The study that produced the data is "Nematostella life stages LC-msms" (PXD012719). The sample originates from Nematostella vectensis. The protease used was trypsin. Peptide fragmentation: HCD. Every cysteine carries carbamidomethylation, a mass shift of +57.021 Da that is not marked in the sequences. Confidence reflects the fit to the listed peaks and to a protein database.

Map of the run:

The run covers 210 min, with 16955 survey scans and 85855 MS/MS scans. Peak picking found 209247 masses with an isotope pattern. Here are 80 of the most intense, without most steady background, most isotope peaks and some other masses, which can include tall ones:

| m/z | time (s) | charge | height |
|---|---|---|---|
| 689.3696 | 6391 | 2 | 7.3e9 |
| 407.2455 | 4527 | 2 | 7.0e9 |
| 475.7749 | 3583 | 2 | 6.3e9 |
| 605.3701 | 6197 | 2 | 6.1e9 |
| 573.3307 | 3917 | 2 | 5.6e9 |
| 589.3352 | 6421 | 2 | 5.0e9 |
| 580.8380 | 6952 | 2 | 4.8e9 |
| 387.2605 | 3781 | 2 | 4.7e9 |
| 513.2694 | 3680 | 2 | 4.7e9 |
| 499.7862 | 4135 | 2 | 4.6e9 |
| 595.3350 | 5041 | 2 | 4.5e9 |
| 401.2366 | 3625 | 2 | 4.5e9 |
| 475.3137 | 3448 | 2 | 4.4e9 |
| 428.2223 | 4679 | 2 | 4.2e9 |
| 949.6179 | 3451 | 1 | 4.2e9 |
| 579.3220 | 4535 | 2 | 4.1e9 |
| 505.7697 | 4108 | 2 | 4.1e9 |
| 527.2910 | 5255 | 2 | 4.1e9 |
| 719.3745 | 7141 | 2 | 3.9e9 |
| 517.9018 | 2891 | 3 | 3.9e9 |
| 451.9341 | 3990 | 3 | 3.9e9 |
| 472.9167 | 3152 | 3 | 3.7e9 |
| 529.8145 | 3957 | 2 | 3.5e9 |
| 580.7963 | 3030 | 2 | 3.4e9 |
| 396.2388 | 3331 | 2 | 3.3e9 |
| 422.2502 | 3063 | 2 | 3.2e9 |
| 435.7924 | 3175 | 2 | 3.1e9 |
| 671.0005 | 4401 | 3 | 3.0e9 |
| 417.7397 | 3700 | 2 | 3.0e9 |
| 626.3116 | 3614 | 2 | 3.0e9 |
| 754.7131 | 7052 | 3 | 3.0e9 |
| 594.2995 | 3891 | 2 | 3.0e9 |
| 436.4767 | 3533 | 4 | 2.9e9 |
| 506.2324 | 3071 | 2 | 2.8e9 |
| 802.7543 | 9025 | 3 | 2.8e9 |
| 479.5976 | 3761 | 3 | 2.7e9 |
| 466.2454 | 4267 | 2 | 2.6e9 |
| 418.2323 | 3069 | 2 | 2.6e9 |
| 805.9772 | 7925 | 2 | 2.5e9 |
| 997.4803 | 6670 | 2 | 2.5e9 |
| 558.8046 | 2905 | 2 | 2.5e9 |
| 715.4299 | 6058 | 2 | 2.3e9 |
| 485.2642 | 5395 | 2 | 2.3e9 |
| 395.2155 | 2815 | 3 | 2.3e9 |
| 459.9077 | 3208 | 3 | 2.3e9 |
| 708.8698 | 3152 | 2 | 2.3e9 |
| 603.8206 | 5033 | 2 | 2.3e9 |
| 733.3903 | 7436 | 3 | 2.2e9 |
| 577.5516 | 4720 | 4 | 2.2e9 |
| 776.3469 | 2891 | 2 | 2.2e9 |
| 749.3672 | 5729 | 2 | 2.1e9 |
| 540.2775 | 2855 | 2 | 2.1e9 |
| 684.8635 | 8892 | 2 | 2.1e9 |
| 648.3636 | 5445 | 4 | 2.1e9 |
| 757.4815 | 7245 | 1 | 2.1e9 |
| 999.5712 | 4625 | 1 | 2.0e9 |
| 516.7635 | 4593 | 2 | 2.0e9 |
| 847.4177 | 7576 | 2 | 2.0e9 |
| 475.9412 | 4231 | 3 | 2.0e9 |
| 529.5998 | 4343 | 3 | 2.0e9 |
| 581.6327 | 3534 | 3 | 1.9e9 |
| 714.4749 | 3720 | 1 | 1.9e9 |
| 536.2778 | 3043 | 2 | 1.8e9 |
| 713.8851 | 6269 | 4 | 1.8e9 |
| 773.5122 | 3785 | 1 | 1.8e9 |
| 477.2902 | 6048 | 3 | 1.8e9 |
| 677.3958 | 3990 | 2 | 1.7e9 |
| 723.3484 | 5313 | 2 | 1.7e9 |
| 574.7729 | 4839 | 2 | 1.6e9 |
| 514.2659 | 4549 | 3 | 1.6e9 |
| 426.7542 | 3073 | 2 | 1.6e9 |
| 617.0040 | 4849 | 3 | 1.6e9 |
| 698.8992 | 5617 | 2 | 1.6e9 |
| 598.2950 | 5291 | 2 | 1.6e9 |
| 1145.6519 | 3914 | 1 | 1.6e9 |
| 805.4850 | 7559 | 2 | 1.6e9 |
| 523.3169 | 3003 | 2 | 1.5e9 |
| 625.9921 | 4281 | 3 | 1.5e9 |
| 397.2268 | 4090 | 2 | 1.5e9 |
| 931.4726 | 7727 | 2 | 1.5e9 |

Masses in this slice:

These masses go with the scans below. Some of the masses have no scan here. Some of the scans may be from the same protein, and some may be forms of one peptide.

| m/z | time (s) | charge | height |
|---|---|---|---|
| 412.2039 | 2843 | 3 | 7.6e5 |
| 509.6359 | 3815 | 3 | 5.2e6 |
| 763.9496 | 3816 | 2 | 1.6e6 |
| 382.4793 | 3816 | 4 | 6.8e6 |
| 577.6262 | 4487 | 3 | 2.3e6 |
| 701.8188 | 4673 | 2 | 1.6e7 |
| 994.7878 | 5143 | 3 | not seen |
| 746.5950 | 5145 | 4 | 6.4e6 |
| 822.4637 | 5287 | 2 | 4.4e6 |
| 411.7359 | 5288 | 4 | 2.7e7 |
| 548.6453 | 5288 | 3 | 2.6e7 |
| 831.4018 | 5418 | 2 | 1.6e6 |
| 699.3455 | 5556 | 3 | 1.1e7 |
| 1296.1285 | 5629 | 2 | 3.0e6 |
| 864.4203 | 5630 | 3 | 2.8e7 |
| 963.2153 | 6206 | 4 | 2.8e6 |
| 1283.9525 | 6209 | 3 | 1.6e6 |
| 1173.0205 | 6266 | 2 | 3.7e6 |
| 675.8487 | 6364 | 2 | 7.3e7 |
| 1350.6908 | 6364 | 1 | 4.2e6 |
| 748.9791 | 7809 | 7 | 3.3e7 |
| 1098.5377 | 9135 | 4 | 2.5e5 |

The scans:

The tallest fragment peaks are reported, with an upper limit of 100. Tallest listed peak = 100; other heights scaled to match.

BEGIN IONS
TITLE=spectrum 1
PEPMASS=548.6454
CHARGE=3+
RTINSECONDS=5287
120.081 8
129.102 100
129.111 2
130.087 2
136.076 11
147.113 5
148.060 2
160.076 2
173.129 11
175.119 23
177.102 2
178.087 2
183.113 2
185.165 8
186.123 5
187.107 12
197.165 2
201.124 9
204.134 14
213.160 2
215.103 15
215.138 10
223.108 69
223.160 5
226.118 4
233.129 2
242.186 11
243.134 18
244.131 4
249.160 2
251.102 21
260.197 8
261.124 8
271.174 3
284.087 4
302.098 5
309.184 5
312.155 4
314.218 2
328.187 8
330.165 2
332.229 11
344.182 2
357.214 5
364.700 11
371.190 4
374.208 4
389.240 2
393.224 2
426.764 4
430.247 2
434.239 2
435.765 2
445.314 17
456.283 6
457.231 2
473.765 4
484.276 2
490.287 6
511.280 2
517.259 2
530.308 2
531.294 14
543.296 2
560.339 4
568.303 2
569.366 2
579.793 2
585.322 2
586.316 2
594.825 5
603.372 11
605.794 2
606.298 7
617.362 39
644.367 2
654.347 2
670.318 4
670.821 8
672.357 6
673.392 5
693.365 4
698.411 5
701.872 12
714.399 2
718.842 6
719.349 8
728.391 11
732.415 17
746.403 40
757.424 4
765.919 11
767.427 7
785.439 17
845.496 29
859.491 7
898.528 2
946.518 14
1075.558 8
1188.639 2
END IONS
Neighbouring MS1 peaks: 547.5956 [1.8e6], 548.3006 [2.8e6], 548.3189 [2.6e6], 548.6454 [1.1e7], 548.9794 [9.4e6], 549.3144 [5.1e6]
Interpretation: IKDVLESLEGDLKGK
Reliability: 99%
Source protein: Three-domain arginine kinase (I0FXI8)
Annotated peaks: 129.10 y1-H2O+; 130.09 y1-NH3+; 147.11 y1+; 186.12 y2-H2O+; 187.11 y2-NH3+; 204.13 y2+; 223.16 y4++; 242.19 b2+; 284.09 int EGD-H2O; 302.10 int EGD; 309.18 y6++; 312.16 int LES-H2O; 314.22 y3-H2O+; 328.19 int DVL; 330.17 int LES; 332.23 y3+; 357.21 b3+; 364.70 y7-H2O++; 393.22 b7++; 430.25 y8++; 445.31 y4+; 456.28 b4+; 457.23 int DVLE; 473.77 y9++; 560.34 y5+; 569.37 b5+; 586.32 y11-NH3++; 594.83 y11++; 617.36 y6+; 644.37 y12++; 693.37 y13-NH3++; 698.41 b6+; 701.87 y13++; 728.39 y7-H2O+; 746.40 y7+; 765.92 y14++; 767.43 b7-H2O+; 785.44 b7+; 859.49 y8+; 898.53 b8+; 946.52 y9+; 1075.56 y10+; 1188.64 y11+

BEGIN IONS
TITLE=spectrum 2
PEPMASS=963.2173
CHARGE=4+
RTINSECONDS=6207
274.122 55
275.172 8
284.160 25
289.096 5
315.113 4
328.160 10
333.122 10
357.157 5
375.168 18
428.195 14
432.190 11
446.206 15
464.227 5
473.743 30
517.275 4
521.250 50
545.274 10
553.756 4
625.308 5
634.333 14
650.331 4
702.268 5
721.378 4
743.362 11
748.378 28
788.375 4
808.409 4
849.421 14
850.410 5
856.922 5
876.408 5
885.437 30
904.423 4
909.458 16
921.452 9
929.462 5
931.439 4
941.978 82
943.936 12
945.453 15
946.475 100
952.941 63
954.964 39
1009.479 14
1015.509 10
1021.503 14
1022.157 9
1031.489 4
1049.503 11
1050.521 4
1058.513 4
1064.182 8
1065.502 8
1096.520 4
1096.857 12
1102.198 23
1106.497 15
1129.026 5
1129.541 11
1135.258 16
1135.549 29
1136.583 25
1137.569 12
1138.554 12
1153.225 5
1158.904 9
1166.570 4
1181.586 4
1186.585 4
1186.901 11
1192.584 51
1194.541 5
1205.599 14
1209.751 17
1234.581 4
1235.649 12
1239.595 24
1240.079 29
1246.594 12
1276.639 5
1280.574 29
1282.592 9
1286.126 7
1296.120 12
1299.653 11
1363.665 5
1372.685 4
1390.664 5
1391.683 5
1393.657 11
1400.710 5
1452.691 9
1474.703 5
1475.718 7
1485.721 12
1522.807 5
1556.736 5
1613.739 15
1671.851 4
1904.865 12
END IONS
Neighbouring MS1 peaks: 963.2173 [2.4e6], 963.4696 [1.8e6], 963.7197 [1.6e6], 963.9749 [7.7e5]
Interpretation: LCTAVN[+0.9840]ELDNKLGFQQLPGHGYLSSCPTNLGTGMR
Reliability: 50%
Competing matches: LCTAVNELDNKLGFQQLPGHGYLSSCPTNLGTGMR picked at isotope +1 30%; LCTAVNELDN[+0.9840]KLGFQQLPGHGYLSSCPTNLGTGMR 10%
Source protein: Three-domain arginine kinase (I0FXI8)
Annotated peaks for the first candidate: 274.12 b2+; 315.11 int CTA-H2O; 333.12 int CTA; 357.16 b3-H2O+; 375.17 b3+; 428.20 b4-H2O+; 432.19 int CTAV; 446.21 b4+; 464.23 y4+; 473.74 y9++; 517.28 int FQQL; 521.25 y5+; 545.27 b5+; 553.76 y10++; 625.31 int PGHGYL; 634.33 y6+; 748.38 y7+; 849.42 y8+; 904.42 y17++; 929.46 y9-NH3+; 943.94 y18-H2O++; 946.48 y9+; 952.94 y18++; 1009.48 y19++; 1050.52 b19++; 1064.18 y29+++; 1106.50 y10+; 1129.03 y21-NH3++; 1129.54 b31+++; 1135.55 y31+++; 1138.55 b21-H2O++; 1239.60 y23++; 1276.64 b23-H2O++; 1280.57 y12+; 1296.12 y24++; 1363.67 b25-H2O++; 1372.69 b12+; 1393.66 y13+; 1452.69 b26++; 1474.70 y27++; 1556.74 y14+; 1613.74 y15+; 1904.87 y18+

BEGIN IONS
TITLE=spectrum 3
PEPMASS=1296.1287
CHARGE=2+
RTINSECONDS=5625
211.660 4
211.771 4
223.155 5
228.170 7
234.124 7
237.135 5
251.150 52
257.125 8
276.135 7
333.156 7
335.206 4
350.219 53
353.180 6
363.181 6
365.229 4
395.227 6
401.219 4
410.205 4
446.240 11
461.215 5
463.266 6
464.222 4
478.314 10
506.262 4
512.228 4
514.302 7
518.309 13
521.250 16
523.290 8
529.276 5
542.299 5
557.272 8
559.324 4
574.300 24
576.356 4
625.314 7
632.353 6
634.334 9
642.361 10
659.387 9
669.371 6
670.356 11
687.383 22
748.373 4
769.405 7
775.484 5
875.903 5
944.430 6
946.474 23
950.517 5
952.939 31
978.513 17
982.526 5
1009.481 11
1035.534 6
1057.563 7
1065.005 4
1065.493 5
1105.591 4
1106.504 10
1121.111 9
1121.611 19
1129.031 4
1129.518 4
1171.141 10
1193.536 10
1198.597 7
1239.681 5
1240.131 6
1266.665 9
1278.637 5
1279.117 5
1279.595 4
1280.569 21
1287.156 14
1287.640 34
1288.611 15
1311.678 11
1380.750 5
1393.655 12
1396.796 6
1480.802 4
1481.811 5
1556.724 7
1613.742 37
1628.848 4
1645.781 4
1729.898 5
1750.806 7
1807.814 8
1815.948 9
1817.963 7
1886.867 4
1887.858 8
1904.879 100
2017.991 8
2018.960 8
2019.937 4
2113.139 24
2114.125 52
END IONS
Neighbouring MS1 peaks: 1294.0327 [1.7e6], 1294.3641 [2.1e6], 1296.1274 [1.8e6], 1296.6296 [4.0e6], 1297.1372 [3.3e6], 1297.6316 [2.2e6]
Interpretation: LGFQQLPGHGYLSSCPTNLGTGMR
Reliability: 99%
Source protein: Three-domain arginine kinase (I0FXI8)
Annotated peaks: 257.13 int QQ; 276.14 int FQ; 333.16 int GFQ; 363.18 y3+; 446.24 b4+; 461.22 int GFQQ; 464.22 y4+; 512.23 int PGHGY; 521.25 y5+; 557.27 b5-NH3+; 574.30 b5+; 634.33 y6+; 659.39 a6+; 669.37 b6-H2O+; 670.36 b6-NH3+; 687.38 b6+; 748.37 y7+; 875.90 y16++; 944.43 y18-NH3++; 946.47 y9+; 950.52 a9+; 952.94 y18++; 978.51 b9+; 1009.48 y19++; 1035.53 b10+; 1065.01 y20-NH3++; 1106.50 y10+; 1129.03 y21-NH3++; 1193.54 y11+; 1198.60 b11+; 1280.57 y12+; 1311.68 b12+; 1393.66 y13+; 1556.72 y14+; 1613.74 y15+; 1645.78 b15+; 1750.81 y16+; 1807.81 y17+; 1886.87 y18-H2O+; 1887.86 y18-NH3+; 1904.88 y18+

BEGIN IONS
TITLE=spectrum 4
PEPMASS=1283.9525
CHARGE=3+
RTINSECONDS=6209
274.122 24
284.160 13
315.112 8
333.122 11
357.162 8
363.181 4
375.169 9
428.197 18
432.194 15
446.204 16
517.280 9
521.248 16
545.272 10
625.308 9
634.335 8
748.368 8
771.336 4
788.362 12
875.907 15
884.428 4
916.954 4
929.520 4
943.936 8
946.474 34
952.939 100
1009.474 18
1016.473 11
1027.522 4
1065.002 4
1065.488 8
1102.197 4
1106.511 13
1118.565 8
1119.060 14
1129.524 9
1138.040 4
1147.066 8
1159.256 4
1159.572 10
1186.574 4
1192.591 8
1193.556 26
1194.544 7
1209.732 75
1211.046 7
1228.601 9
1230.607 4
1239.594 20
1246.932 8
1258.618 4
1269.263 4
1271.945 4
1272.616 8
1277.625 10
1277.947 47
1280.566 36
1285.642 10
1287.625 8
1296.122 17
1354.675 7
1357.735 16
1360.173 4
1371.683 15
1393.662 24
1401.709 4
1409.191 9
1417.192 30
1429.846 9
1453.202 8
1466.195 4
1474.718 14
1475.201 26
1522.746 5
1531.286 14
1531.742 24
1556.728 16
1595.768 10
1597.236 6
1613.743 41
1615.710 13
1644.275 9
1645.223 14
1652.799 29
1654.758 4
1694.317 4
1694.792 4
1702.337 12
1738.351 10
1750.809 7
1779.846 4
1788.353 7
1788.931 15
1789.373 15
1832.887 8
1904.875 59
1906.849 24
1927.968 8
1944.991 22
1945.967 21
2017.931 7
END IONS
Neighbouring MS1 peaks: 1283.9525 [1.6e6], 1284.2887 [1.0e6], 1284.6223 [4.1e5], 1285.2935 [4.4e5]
Interpretation: LCTAVNELDNKLGFQQLPGHGYLSSCPTNLGTGMR picked at isotope +1
Reliability: 98%
Source protein: Three-domain arginine kinase (I0FXI8)
Annotated peaks: 274.12 b2+; 315.11 int CTA-H2O; 333.12 int CTA; 357.16 b3-H2O+; 363.18 y3+; 375.17 b3+; 428.20 b4-H2O+; 432.19 int CTAV; 446.20 b4+; 517.28 a5+; 521.25 y5+; 545.27 b5+; 625.31 int PGHGYL; 634.34 y6+; 748.37 y7+; 771.34 b7-NH3+; 788.36 b7+; 875.91 y16++; 884.43 b8-NH3+; 943.94 y18-H2O++; 946.47 y9+; 952.94 y18++; 1009.47 y19++; 1016.47 b9+; 1065.00 y20-NH3++; 1106.51 y10+; 1118.57 b20++; 1119.06 b20++ isotope; 1147.07 b21++; 1192.59 y33+++; 1193.56 y11+; 1228.60 b22++; 1230.61 a11+; 1239.59 y23++; 1258.62 b11+; 1277.63 precursor-H2O+++; 1277.95 precursor-NH3+++; 1280.57 y12+; 1287.63 y24-NH3++; 1296.12 y24++; 1354.68 b12-NH3+; 1360.17 y25++; 1371.68 b12+; 1393.66 y13+; 1417.19 y26++; 1466.20 y27-NH3++; 1474.72 y27++; 1522.75 y28-NH3++; 1556.73 y14+; 1595.77 y29++; 1613.74 y15+; 1644.28 y30-NH3++; 1652.80 y30++; 1702.34 y31++; 1750.81 y16+; 1779.85 y33-NH3++; 1788.35 y33++; 1904.88 y18+; 1927.97 b17-NH3+; 1944.99 b17+; 2017.93 y19+

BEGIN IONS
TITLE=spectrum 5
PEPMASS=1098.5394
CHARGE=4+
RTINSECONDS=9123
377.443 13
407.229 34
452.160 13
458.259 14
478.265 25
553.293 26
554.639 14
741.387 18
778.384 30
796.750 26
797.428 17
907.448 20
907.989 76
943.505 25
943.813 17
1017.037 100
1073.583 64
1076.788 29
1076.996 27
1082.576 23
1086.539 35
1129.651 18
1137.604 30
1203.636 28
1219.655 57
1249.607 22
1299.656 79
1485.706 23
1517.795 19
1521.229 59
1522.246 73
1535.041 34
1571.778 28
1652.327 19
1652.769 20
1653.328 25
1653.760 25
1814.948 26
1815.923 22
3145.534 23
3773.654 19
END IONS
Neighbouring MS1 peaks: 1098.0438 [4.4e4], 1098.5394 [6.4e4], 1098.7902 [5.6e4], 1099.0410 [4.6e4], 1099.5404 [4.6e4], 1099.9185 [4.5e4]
Interpretation: SGVVNLDSGTGVYVADEECYQLFAPLLDKIIEDYHAPYK picked at isotope +2
Reliability: 90%
Source protein: Three-domain arginine kinase (I0FXI8)
Annotated peaks: 407.23 y3+; 452.16 int CYQ; 478.27 y4+; 553.29 b6-NH3+; 778.38 y6+; 907.99 y15++; 943.51 y16++; 1017.04 y17++; 1073.58 y18++; 1086.54 b12+; 1137.60 y19++; 1249.61 b13+; 1485.71 y24++; 1521.23 y25++; 1814.95 y15+

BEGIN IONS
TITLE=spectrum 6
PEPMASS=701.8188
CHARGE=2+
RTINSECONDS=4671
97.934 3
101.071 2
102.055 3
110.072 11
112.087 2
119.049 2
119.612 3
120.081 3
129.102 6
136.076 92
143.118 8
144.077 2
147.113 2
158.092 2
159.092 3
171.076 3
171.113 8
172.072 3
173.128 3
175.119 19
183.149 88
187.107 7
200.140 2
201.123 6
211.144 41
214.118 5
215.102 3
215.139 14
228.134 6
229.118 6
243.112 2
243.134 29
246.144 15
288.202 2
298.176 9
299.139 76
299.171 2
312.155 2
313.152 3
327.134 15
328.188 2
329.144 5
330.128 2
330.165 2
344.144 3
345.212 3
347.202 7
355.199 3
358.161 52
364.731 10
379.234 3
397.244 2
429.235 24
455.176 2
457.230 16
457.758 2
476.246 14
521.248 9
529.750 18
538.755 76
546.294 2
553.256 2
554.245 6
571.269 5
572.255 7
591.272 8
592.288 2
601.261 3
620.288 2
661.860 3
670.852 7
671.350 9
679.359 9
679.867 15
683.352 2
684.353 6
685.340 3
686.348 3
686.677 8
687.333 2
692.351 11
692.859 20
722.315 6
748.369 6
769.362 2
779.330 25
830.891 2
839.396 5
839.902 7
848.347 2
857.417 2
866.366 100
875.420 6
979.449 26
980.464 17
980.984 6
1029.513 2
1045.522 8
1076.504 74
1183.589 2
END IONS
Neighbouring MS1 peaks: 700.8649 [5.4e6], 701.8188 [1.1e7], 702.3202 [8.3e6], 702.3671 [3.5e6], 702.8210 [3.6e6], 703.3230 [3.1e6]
Interpretation: YYPLSGMDEATR
Reliability: 99%
Source protein: Three-domain arginine kinase (I0FXI8)
Annotated peaks: 102.06 immonium E; 112.09 immonium R-NH3; 136.08 immonium Y; 158.09 y1-NH3+; 173.13 int LS-CO; 175.12 y1+; 183.15 int PL-CO; 201.12 int LS; 211.14 int PL; 298.18 int PLS; 299.14 a2+; 327.13 b2+; 347.20 y3+; 355.20 int PLSG; 476.25 y4+; 529.75 y10-H2O++; 538.76 y10++; 591.27 y5+; 601.26 int PLSGMD; 620.29 y11++; 722.32 y6+; 779.33 y7+; 866.37 y8+; 979.45 y9+; 1076.50 y10+

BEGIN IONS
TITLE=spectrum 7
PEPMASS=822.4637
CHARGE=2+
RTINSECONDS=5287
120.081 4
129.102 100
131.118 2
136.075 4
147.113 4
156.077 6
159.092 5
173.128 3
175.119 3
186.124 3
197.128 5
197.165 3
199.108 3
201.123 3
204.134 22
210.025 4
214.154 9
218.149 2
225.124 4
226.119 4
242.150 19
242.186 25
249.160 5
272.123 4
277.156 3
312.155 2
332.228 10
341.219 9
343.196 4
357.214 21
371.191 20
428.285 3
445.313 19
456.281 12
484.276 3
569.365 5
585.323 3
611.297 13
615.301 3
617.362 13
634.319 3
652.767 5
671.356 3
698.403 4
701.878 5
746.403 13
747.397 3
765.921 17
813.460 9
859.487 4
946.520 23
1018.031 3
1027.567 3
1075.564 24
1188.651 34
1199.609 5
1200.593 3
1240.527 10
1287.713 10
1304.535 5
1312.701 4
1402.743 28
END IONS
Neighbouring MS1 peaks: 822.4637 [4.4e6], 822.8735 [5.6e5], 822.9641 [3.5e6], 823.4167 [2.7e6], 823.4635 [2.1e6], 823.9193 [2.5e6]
Same neutral mass as scan 1, in a different charge state and at about the same time. Shared peaks include that scan's y6+, y7+, y8+, y9+, y10+, y11+, y13++ and y14++.
Interpretation: IKDVLESLEGDLKGK
Reliability: 99%
Source protein: Three-domain arginine kinase (I0FXI8)
Annotated peaks: 129.10 y1-H2O+; 147.11 y1+; 173.13 int SL-CO; 186.12 y2-H2O+; 201.12 int SL; 204.13 y2+; 242.19 b2+; 332.23 y3+; 343.20 int KDV; 357.21 b3+; 428.29 y4-NH3+; 445.31 y4+; 456.28 b4+; 569.37 b5+; 617.36 y6+; 698.40 b6+; 701.88 y13++; 746.40 y7+; 765.92 y14++; 813.46 precursor-H2O++; 859.49 y8+; 946.52 y9+; 1027.57 b9+; 1075.56 y10+; 1188.65 y11+; 1199.61 b11+; 1287.71 y12+; 1312.70 b12+; 1402.74 y13+

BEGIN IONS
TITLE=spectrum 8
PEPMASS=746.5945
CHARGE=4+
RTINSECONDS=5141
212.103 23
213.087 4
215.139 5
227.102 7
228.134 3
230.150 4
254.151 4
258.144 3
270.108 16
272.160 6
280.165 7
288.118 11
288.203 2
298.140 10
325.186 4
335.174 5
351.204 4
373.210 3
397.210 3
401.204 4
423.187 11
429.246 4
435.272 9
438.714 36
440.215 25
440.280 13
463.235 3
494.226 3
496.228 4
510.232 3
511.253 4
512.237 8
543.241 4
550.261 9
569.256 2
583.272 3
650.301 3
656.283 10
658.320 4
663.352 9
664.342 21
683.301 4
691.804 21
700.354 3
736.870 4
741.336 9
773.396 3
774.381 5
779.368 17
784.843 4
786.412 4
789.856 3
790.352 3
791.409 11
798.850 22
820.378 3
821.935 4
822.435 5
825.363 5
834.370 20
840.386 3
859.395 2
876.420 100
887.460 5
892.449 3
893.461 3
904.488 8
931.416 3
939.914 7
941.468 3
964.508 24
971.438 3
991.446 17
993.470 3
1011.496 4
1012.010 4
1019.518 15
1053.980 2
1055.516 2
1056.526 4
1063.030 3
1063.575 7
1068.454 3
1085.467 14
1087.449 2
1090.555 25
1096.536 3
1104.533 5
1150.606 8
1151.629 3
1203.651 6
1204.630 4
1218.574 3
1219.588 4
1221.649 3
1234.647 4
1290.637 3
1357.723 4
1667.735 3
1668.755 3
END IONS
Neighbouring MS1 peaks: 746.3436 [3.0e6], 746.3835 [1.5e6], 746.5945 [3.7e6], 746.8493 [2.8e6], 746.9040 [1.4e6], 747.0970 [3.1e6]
Interpretation: LSDGHKSDMNPEAVDAPNLDPDNDFIR picked at isotope +1
Reliability: 99%
Source protein: Three-domain arginine kinase (I0FXI8)
Annotated peaks: 212.10 int NP; 213.09 int DP; 227.10 int PE; 228.13 int NL; 288.20 y2+; 298.14 b3-H2O+; 325.19 int PNL; 397.21 int PEAV; 435.27 y3+; 438.71 y7++; 440.22 int PNLD; 496.23 y8++; 510.23 b5+; 512.24 int PEAVD; 543.24 b10++; 583.27 int PEAVDA; 656.28 b12++; 658.32 y11++; 664.34 y5+; 691.80 b13++; 741.34 b14++; 779.37 y6+; 798.85 b15++; 825.36 b16-H2O++; 834.37 b16++; 840.39 b8+; 859.40 y7-NH3+; 876.42 y7+; 939.91 b18++; 991.45 y8+; 1053.98 b20++; 1085.47 b10+; 1104.53 y9+; 1218.57 y10+; 1667.74 b16+

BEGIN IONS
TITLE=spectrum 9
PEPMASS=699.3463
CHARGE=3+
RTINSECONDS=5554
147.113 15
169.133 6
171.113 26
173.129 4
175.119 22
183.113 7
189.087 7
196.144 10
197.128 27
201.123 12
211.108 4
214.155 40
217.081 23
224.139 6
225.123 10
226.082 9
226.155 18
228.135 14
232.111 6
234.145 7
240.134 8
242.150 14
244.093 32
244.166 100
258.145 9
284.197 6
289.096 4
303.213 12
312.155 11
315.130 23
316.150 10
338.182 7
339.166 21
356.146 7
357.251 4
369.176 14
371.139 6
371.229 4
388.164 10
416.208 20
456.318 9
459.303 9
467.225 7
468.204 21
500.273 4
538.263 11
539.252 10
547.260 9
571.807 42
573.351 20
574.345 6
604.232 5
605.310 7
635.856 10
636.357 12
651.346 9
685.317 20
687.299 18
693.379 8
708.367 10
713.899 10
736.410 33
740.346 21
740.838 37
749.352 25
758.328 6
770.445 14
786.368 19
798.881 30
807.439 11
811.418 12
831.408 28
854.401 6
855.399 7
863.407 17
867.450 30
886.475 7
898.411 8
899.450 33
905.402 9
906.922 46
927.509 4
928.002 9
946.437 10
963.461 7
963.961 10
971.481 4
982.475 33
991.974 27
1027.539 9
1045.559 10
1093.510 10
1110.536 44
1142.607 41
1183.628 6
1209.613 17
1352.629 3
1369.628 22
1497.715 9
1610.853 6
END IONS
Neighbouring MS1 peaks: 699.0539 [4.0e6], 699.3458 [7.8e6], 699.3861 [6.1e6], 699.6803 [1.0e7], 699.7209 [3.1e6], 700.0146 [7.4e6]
Interpretation: no reliable match

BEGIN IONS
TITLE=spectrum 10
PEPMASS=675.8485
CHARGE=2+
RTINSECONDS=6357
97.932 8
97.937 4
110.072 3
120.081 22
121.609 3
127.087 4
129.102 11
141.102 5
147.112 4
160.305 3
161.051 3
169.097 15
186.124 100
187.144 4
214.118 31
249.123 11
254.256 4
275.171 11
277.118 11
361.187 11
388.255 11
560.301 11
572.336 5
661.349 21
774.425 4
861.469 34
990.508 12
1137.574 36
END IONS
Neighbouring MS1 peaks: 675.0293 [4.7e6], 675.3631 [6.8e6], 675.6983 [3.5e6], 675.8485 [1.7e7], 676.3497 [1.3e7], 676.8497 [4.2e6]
Interpretation: NVFESLTGDLAGK
Reliability: 99%
Source protein: Three-domain arginine kinase (I0FXI8)
Annotated peaks: 120.08 immonium F; 129.10 y1-H2O+; 147.11 y1+; 186.12 a2+; 214.12 b2+; 249.12 int FE-CO; 275.17 y3+; 277.12 int FE; 361.19 b3+; 388.26 y4+; 560.30 y6+; 661.35 y7+; 861.47 y9+; 990.51 y10+; 1137.57 y11+

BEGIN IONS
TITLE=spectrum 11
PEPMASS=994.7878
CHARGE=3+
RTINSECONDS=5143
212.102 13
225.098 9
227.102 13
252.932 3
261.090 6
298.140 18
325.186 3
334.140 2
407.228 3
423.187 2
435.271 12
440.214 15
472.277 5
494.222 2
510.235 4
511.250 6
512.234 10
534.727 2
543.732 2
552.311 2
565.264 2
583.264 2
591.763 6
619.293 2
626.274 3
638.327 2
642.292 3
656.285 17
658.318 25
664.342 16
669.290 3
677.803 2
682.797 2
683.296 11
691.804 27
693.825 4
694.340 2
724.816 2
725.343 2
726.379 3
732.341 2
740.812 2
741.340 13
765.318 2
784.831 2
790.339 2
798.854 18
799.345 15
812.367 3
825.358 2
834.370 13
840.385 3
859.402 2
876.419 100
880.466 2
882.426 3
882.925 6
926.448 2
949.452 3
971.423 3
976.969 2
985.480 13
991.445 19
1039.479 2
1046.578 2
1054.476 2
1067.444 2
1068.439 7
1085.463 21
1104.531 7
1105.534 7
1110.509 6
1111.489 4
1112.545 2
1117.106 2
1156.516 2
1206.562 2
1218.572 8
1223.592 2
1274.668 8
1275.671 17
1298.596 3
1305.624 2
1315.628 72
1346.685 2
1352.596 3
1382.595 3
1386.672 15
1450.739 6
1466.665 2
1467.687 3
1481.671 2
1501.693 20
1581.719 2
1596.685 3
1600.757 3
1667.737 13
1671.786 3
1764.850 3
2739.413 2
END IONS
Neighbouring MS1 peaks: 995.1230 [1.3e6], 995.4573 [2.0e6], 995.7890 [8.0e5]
Interpretation: LSDGHKSDMNPEAVDAPNLDPDNDFIR
Reliability: 99%
Source protein: Three-domain arginine kinase (I0FXI8)
Annotated peaks: 212.10 int NP; 227.10 int PE; 298.14 b3-H2O+; 325.19 int PNL; 435.27 y3+; 440.21 int PNLD; 510.24 b5+; 512.23 int PEAVD; 534.73 b10-NH3++; 591.76 b11++; 638.33 b6+; 656.29 b12++; 658.32 y11++; 664.34 y5+; 682.80 b13-H2O++; 683.30 b13-NH3++; 691.80 b13++; 732.34 b14-H2O++; 741.34 b14++; 790.34 b15-NH3++; 798.85 b15++; 825.36 b16-H2O++; 834.37 b16++; 840.39 b8+; 859.40 y7-NH3+; 876.42 y7+; 949.45 y17++; 971.42 b9+; 991.45 y8+; 1067.44 b10-H2O+; 1068.44 b10-NH3+; 1085.46 b10+; 1104.53 y9+; 1105.53 y9+ isotope; 1218.57 y10+; 1298.60 y11-NH3+; 1315.63 y11+; 1382.60 b13+; 1386.67 y12+; 1481.67 b14+; 1501.69 y13+; 1596.69 b15+; 1600.76 y14+; 1667.74 b16+; 1671.79 y15+

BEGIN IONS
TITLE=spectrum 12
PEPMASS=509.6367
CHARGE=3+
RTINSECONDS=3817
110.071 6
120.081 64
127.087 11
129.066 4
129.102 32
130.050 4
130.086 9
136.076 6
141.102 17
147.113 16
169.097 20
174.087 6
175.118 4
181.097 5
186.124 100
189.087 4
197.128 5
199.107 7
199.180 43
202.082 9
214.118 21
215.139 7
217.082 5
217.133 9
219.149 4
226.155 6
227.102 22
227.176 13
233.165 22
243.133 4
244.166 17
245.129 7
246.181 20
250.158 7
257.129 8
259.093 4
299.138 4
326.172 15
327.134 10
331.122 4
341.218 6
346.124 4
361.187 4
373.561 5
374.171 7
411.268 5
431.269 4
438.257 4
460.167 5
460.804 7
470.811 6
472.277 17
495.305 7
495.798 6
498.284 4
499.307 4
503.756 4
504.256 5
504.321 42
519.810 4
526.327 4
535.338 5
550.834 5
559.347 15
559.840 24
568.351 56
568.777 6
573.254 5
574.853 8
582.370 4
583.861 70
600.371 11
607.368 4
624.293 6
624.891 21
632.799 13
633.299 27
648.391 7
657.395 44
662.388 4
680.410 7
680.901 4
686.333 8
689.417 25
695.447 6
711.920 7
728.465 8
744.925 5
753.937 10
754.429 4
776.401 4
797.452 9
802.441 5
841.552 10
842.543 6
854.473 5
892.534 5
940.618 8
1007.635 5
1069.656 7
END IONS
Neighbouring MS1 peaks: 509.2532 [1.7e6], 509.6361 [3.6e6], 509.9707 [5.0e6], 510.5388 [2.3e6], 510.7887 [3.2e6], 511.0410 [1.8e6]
Interpretation: NVFPEVLKKPEVK
Reliability: 99%
Source protein: Three-domain arginine kinase (I0FXI8)
Annotated peaks: 120.08 immonium F; 129.10 y1-H2O+; 130.09 y1-NH3+; 147.11 y1+; 186.12 a2+; 214.12 b2+; 246.18 y2+; 326.17 int PEV; 361.19 b3+; 374.17 int FPE; 470.81 y8++; 472.28 y4+; 526.33 y9-H2O++; 535.34 y9++; 574.85 y10-H2O++; 583.86 y10++; 600.37 y5+; 648.39 y11-H2O++; 657.40 y11++; 695.45 int PEVLKK; 728.47 y6+; 841.55 y7+; 940.62 y8+; 1069.66 y9+

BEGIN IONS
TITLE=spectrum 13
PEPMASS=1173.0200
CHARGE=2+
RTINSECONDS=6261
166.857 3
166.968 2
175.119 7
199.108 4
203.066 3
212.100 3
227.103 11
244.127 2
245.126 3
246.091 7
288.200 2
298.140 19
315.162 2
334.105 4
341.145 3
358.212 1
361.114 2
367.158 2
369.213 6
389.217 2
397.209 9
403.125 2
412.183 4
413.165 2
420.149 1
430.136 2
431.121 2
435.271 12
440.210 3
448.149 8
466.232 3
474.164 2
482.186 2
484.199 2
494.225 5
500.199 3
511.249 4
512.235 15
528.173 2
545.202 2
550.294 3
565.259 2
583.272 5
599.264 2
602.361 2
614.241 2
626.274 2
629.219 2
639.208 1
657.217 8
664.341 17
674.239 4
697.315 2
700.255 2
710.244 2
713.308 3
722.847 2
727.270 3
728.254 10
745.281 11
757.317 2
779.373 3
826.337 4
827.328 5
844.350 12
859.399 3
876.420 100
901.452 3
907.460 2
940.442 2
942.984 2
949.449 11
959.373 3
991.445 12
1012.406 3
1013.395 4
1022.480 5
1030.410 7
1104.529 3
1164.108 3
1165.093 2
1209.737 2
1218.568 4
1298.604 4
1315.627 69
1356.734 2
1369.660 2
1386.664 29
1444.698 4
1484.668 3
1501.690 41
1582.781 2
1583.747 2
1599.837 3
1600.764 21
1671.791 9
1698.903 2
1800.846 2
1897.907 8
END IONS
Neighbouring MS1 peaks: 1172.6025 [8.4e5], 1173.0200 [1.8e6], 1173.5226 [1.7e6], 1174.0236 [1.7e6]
Against scan 11, this peptide measures about 637.32 Da lighter. Shared peaks include scan 11's y9+, y10+, y11+, y12+, y13+, y14+, y15+ and y17++. Moved by the same mass: scan 11's b8+ to 203.07 (b2+ here), b9+ to 334.11 (b3+ here), b10+ to 448.15 (b4+ here), b13+ to 745.28 (b7+ here), b14+ to 844.35 (b8+ here).
Interpretation: SDMNPEAVDAPNLDPDNDFIR
Reliability: 99%
Source protein: Three-domain arginine kinase (I0FXI8)
Annotated peaks: 175.12 y1+; 199.11 int PE-CO; 203.07 b2+; 227.10 int PE; 246.09 int MN; 288.20 y2+; 298.14 int PEA; 334.11 b3+; 341.15 int NPE; 397.21 int PEAV; 412.18 int NPEA; 430.14 b4-H2O+; 431.12 b4-NH3+; 435.27 y3+; 440.21 int PNLD; 448.15 b4+; 512.24 int PEAVD; 528.17 b5-NH3+; 545.20 b5+; 550.29 y4+; 583.27 int PEAVDA; 657.22 b6-NH3+; 664.34 y5+; 674.24 b6+; 727.27 b7-H2O+; 728.25 b7-NH3+; 745.28 b7+; 779.37 y6+; 826.34 b8-H2O+; 827.33 b8-NH3+; 844.35 b8+; 859.40 y7-NH3+; 876.42 y7+; 940.44 y17-H2O++; 949.45 y17++; 959.37 b9+; 991.45 y8+; 1012.41 b10-H2O+; 1013.40 b10-NH3+; 1030.41 b10+; 1104.53 y9+; 1218.57 y10+; 1298.60 y11-NH3+; 1315.63 y11+; 1386.66 y12+; 1484.67 y13-NH3+; 1501.69 y13+; 1600.76 y14+; 1671.79 y15+; 1800.85 y16+; 1897.91 y17+

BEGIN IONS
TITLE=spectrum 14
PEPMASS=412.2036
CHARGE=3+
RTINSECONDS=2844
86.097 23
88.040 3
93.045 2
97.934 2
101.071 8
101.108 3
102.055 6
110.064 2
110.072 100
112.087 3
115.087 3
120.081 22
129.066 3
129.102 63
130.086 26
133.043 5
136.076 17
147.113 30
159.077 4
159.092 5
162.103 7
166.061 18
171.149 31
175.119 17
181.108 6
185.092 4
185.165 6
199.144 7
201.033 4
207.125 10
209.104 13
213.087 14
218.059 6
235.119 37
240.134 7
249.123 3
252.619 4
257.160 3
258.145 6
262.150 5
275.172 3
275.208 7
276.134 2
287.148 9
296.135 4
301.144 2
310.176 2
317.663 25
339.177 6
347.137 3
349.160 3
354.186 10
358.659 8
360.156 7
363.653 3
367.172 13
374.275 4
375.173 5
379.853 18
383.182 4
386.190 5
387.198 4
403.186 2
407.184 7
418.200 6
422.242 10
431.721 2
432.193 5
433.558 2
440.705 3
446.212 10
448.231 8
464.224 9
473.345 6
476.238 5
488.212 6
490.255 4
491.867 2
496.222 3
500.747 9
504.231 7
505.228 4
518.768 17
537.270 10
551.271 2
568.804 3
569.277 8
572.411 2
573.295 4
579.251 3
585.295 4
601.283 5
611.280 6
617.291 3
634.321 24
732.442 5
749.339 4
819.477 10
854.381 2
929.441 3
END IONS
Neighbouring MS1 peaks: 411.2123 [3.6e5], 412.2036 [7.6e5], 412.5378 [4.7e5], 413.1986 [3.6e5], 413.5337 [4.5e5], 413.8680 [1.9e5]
Interpretation: PHASAHPDFQK
Reliability: 99%
Source protein: Three-domain arginine kinase (I0FXI8)
Annotated peaks: 88.04 immonium D; 101.07 immonium Q; 101.11 immonium K; 110.07 immonium H; 120.08 immonium F; 129.10 y1-H2O+; 130.09 y1-NH3+; 147.11 y1+; 159.08 int AS; 181.11 int HA-CO; 185.09 int PD-CO; 207.13 a2+; 209.10 int HA; 213.09 int PD; 235.12 b2+; 257.16 y2-H2O+; 258.15 y2-NH3+; 275.17 y2+; 276.13 int FQ; 296.14 int HAS; 301.14 b6++; 317.66 y5++; 360.16 int PDF; 367.17 int HASA; 375.17 b4-H2O+; 379.85 y10+++; 386.19 y6++; 407.18 b8++; 422.24 y3+; 446.21 b5-H2O+; 464.22 b5+; 488.21 int PDFQ; 500.75 y9++; 537.27 y4+; 569.28 y10++; 601.28 b6+; 617.29 y5-NH3+; 634.32 y5+; 929.44 y8+

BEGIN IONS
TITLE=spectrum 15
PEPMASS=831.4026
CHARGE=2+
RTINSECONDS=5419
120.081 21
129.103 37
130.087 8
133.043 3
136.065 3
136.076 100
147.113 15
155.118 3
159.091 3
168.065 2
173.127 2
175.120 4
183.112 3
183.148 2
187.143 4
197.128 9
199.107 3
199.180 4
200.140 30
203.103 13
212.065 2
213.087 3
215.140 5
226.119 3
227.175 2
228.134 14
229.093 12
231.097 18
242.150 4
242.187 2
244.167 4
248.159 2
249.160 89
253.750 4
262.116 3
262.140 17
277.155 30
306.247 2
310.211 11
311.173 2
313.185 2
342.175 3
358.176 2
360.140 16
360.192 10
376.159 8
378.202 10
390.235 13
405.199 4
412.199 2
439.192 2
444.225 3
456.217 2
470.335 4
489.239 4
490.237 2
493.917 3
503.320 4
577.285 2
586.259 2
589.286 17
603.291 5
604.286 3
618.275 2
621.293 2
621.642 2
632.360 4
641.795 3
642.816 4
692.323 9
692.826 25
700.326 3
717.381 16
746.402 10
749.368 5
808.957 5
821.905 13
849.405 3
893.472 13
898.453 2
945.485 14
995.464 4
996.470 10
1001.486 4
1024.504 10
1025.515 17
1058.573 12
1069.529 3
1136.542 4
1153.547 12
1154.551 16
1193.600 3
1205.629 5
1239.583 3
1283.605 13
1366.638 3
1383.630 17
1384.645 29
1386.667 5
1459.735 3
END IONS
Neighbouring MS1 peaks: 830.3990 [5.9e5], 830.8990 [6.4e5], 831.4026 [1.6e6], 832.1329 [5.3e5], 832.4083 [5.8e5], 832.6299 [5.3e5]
Interpretation: YLTEEMFNELKDK picked at isotope +2
Reliability: 99%
Source protein: Three-domain arginine kinase (I0FXI8)
Annotated peaks: 120.08 immonium F; 129.10 y1-H2O+; 130.09 y1-NH3+; 136.08 immonium Y; 147.11 y1+; 187.14 int LT-CO; 197.13 int LT-H2O; 203.10 int TE-CO; 213.09 int TE-H2O; 215.14 int LT; 231.10 int TE; 242.19 int LK; 249.16 a2+; 262.12 int FN; 262.14 y2+; 277.16 b2+; 360.14 int TEE; 360.19 b3-H2O+; 378.20 b3+; 390.24 y3+; 489.24 b4-H2O+; 503.32 y4+; 577.29 y9++; 618.28 b5-H2O+; 632.36 y5+; 641.80 y10++; 692.32 y11++; 692.83 y11++ isotope; 746.40 y6+; 893.47 y7+; 1024.50 y8+; 1025.52 y8+ isotope; 1136.54 y9-NH3+; 1153.55 y9+; 1154.55 y9+ isotope; 1366.64 y11-NH3+; 1383.63 y11+; 1384.65 y11+ isotope

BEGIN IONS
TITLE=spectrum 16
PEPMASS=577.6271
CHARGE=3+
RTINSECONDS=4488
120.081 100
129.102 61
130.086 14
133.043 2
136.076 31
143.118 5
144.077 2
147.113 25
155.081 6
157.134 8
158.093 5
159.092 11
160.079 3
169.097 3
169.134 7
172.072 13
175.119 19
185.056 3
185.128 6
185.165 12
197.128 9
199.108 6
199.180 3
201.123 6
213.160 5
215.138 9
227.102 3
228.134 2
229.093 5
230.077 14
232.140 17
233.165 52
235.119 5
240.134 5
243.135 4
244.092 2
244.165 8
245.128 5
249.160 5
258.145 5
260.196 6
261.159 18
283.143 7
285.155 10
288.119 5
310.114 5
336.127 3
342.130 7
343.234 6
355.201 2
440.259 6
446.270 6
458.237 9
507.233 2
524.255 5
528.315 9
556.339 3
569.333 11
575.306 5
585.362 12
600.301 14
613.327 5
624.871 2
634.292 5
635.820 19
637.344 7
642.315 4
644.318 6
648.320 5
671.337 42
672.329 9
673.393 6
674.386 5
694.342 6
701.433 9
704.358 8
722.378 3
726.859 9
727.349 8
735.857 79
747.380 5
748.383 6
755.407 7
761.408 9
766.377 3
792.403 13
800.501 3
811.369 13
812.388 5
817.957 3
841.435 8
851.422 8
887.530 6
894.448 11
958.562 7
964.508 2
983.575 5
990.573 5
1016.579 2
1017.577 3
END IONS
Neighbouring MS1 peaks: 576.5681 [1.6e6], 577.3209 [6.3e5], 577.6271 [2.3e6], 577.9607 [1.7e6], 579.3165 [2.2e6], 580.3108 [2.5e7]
Interpretation: FLEAAGVNREWPEGR
Reliability: 99%
Source protein: Three-domain arginine kinase (I0FXI8)
Annotated peaks: 120.08 immonium F; 158.09 y1-NH3+; 159.09 immonium W; 175.12 y1+; 199.11 int PE-CO; 215.14 int LE-CO; 227.10 int PE; 228.13 int AGV; 232.14 y2+; 233.17 a2+; 243.14 int LE; 261.16 b2+; 458.24 y4+; 600.30 y10++; 635.82 y11++; 644.32 y5+; 671.34 y12++; 726.86 y13-H2O++; 727.35 y13-NH3++; 735.86 y13++; 792.40 y14++

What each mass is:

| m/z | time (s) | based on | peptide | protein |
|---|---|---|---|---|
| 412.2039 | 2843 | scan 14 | PHASAHPDFQK | Three-domain arginine kinase (I0FXI8) |
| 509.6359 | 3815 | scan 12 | NVFPEVLKKPEVK | Three-domain arginine kinase (I0FXI8) |
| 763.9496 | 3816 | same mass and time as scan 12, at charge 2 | NVFPEVLKKPEVK | Three-domain arginine kinase (I0FXI8) |
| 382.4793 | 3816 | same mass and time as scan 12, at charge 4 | NVFPEVLKKPEVK | Three-domain arginine kinase (I0FXI8) |
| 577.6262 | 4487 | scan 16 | FLEAAGVNREWPEGR | Three-domain arginine kinase (I0FXI8) |
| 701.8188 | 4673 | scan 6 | YYPLSGMDEATR | Three-domain arginine kinase (I0FXI8) |
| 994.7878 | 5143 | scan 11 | LSDGHKSDMNPEAVDAPNLDPDNDFIR | Three-domain arginine kinase (I0FXI8) |
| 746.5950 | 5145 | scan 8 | LSDGHKSDMNPEAVDAPNLDPDNDFIR picked at isotope +1 | Three-domain arginine kinase (I0FXI8) |
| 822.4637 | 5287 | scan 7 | IKDVLESLEGDLKGK | Three-domain arginine kinase (I0FXI8) |
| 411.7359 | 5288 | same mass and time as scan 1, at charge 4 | IKDVLESLEGDLKGK | Three-domain arginine kinase (I0FXI8) |
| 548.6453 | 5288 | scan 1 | IKDVLESLEGDLKGK | Three-domain arginine kinase (I0FXI8) |
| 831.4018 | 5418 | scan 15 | YLTEEMFNELKDK picked at isotope +2 | Three-domain arginine kinase (I0FXI8) |
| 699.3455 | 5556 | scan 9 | unassigned | - |
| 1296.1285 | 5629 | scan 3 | LGFQQLPGHGYLSSCPTNLGTGMR | Three-domain arginine kinase (I0FXI8) |
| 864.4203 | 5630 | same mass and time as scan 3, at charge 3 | LGFQQLPGHGYLSSCPTNLGTGMR | Three-domain arginine kinase (I0FXI8) |
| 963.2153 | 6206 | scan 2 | LCTAVN[+0.9840]ELDNKLGFQQLPGHGYLSSCPTNLGTGMR (modification uncertain) | Three-domain arginine kinase (I0FXI8) |
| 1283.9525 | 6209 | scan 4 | LCTAVNELDNKLGFQQLPGHGYLSSCPTNLGTGMR picked at isotope +1 | Three-domain arginine kinase (I0FXI8) |
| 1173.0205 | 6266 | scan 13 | SDMNPEAVDAPNLDPDNDFIR | Three-domain arginine kinase (I0FXI8) |
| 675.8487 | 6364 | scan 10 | NVFESLTGDLAGK | Three-domain arginine kinase (I0FXI8) |
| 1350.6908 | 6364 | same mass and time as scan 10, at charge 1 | NVFESLTGDLAGK | Three-domain arginine kinase (I0FXI8) |
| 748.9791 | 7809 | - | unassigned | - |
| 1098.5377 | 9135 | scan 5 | SGVVNLDSGTGVYVADEECYQLFAPLLDKIIEDYHAPYK picked at isotope +2 | Three-domain arginine kinase (I0FXI8) |

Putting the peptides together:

- Scans 1, 2, 3, 4, 5, 6, 7, 8, 10, 11, 12, 13, 14, 15 and 16: 12 peptides of Three-domain arginine kinase (I0FXI8). These scans cover residues 76-141, 172-198, 214-228, 266-300, 308-318, 384-396, 402-414 and 526-538 of its 1081 residues.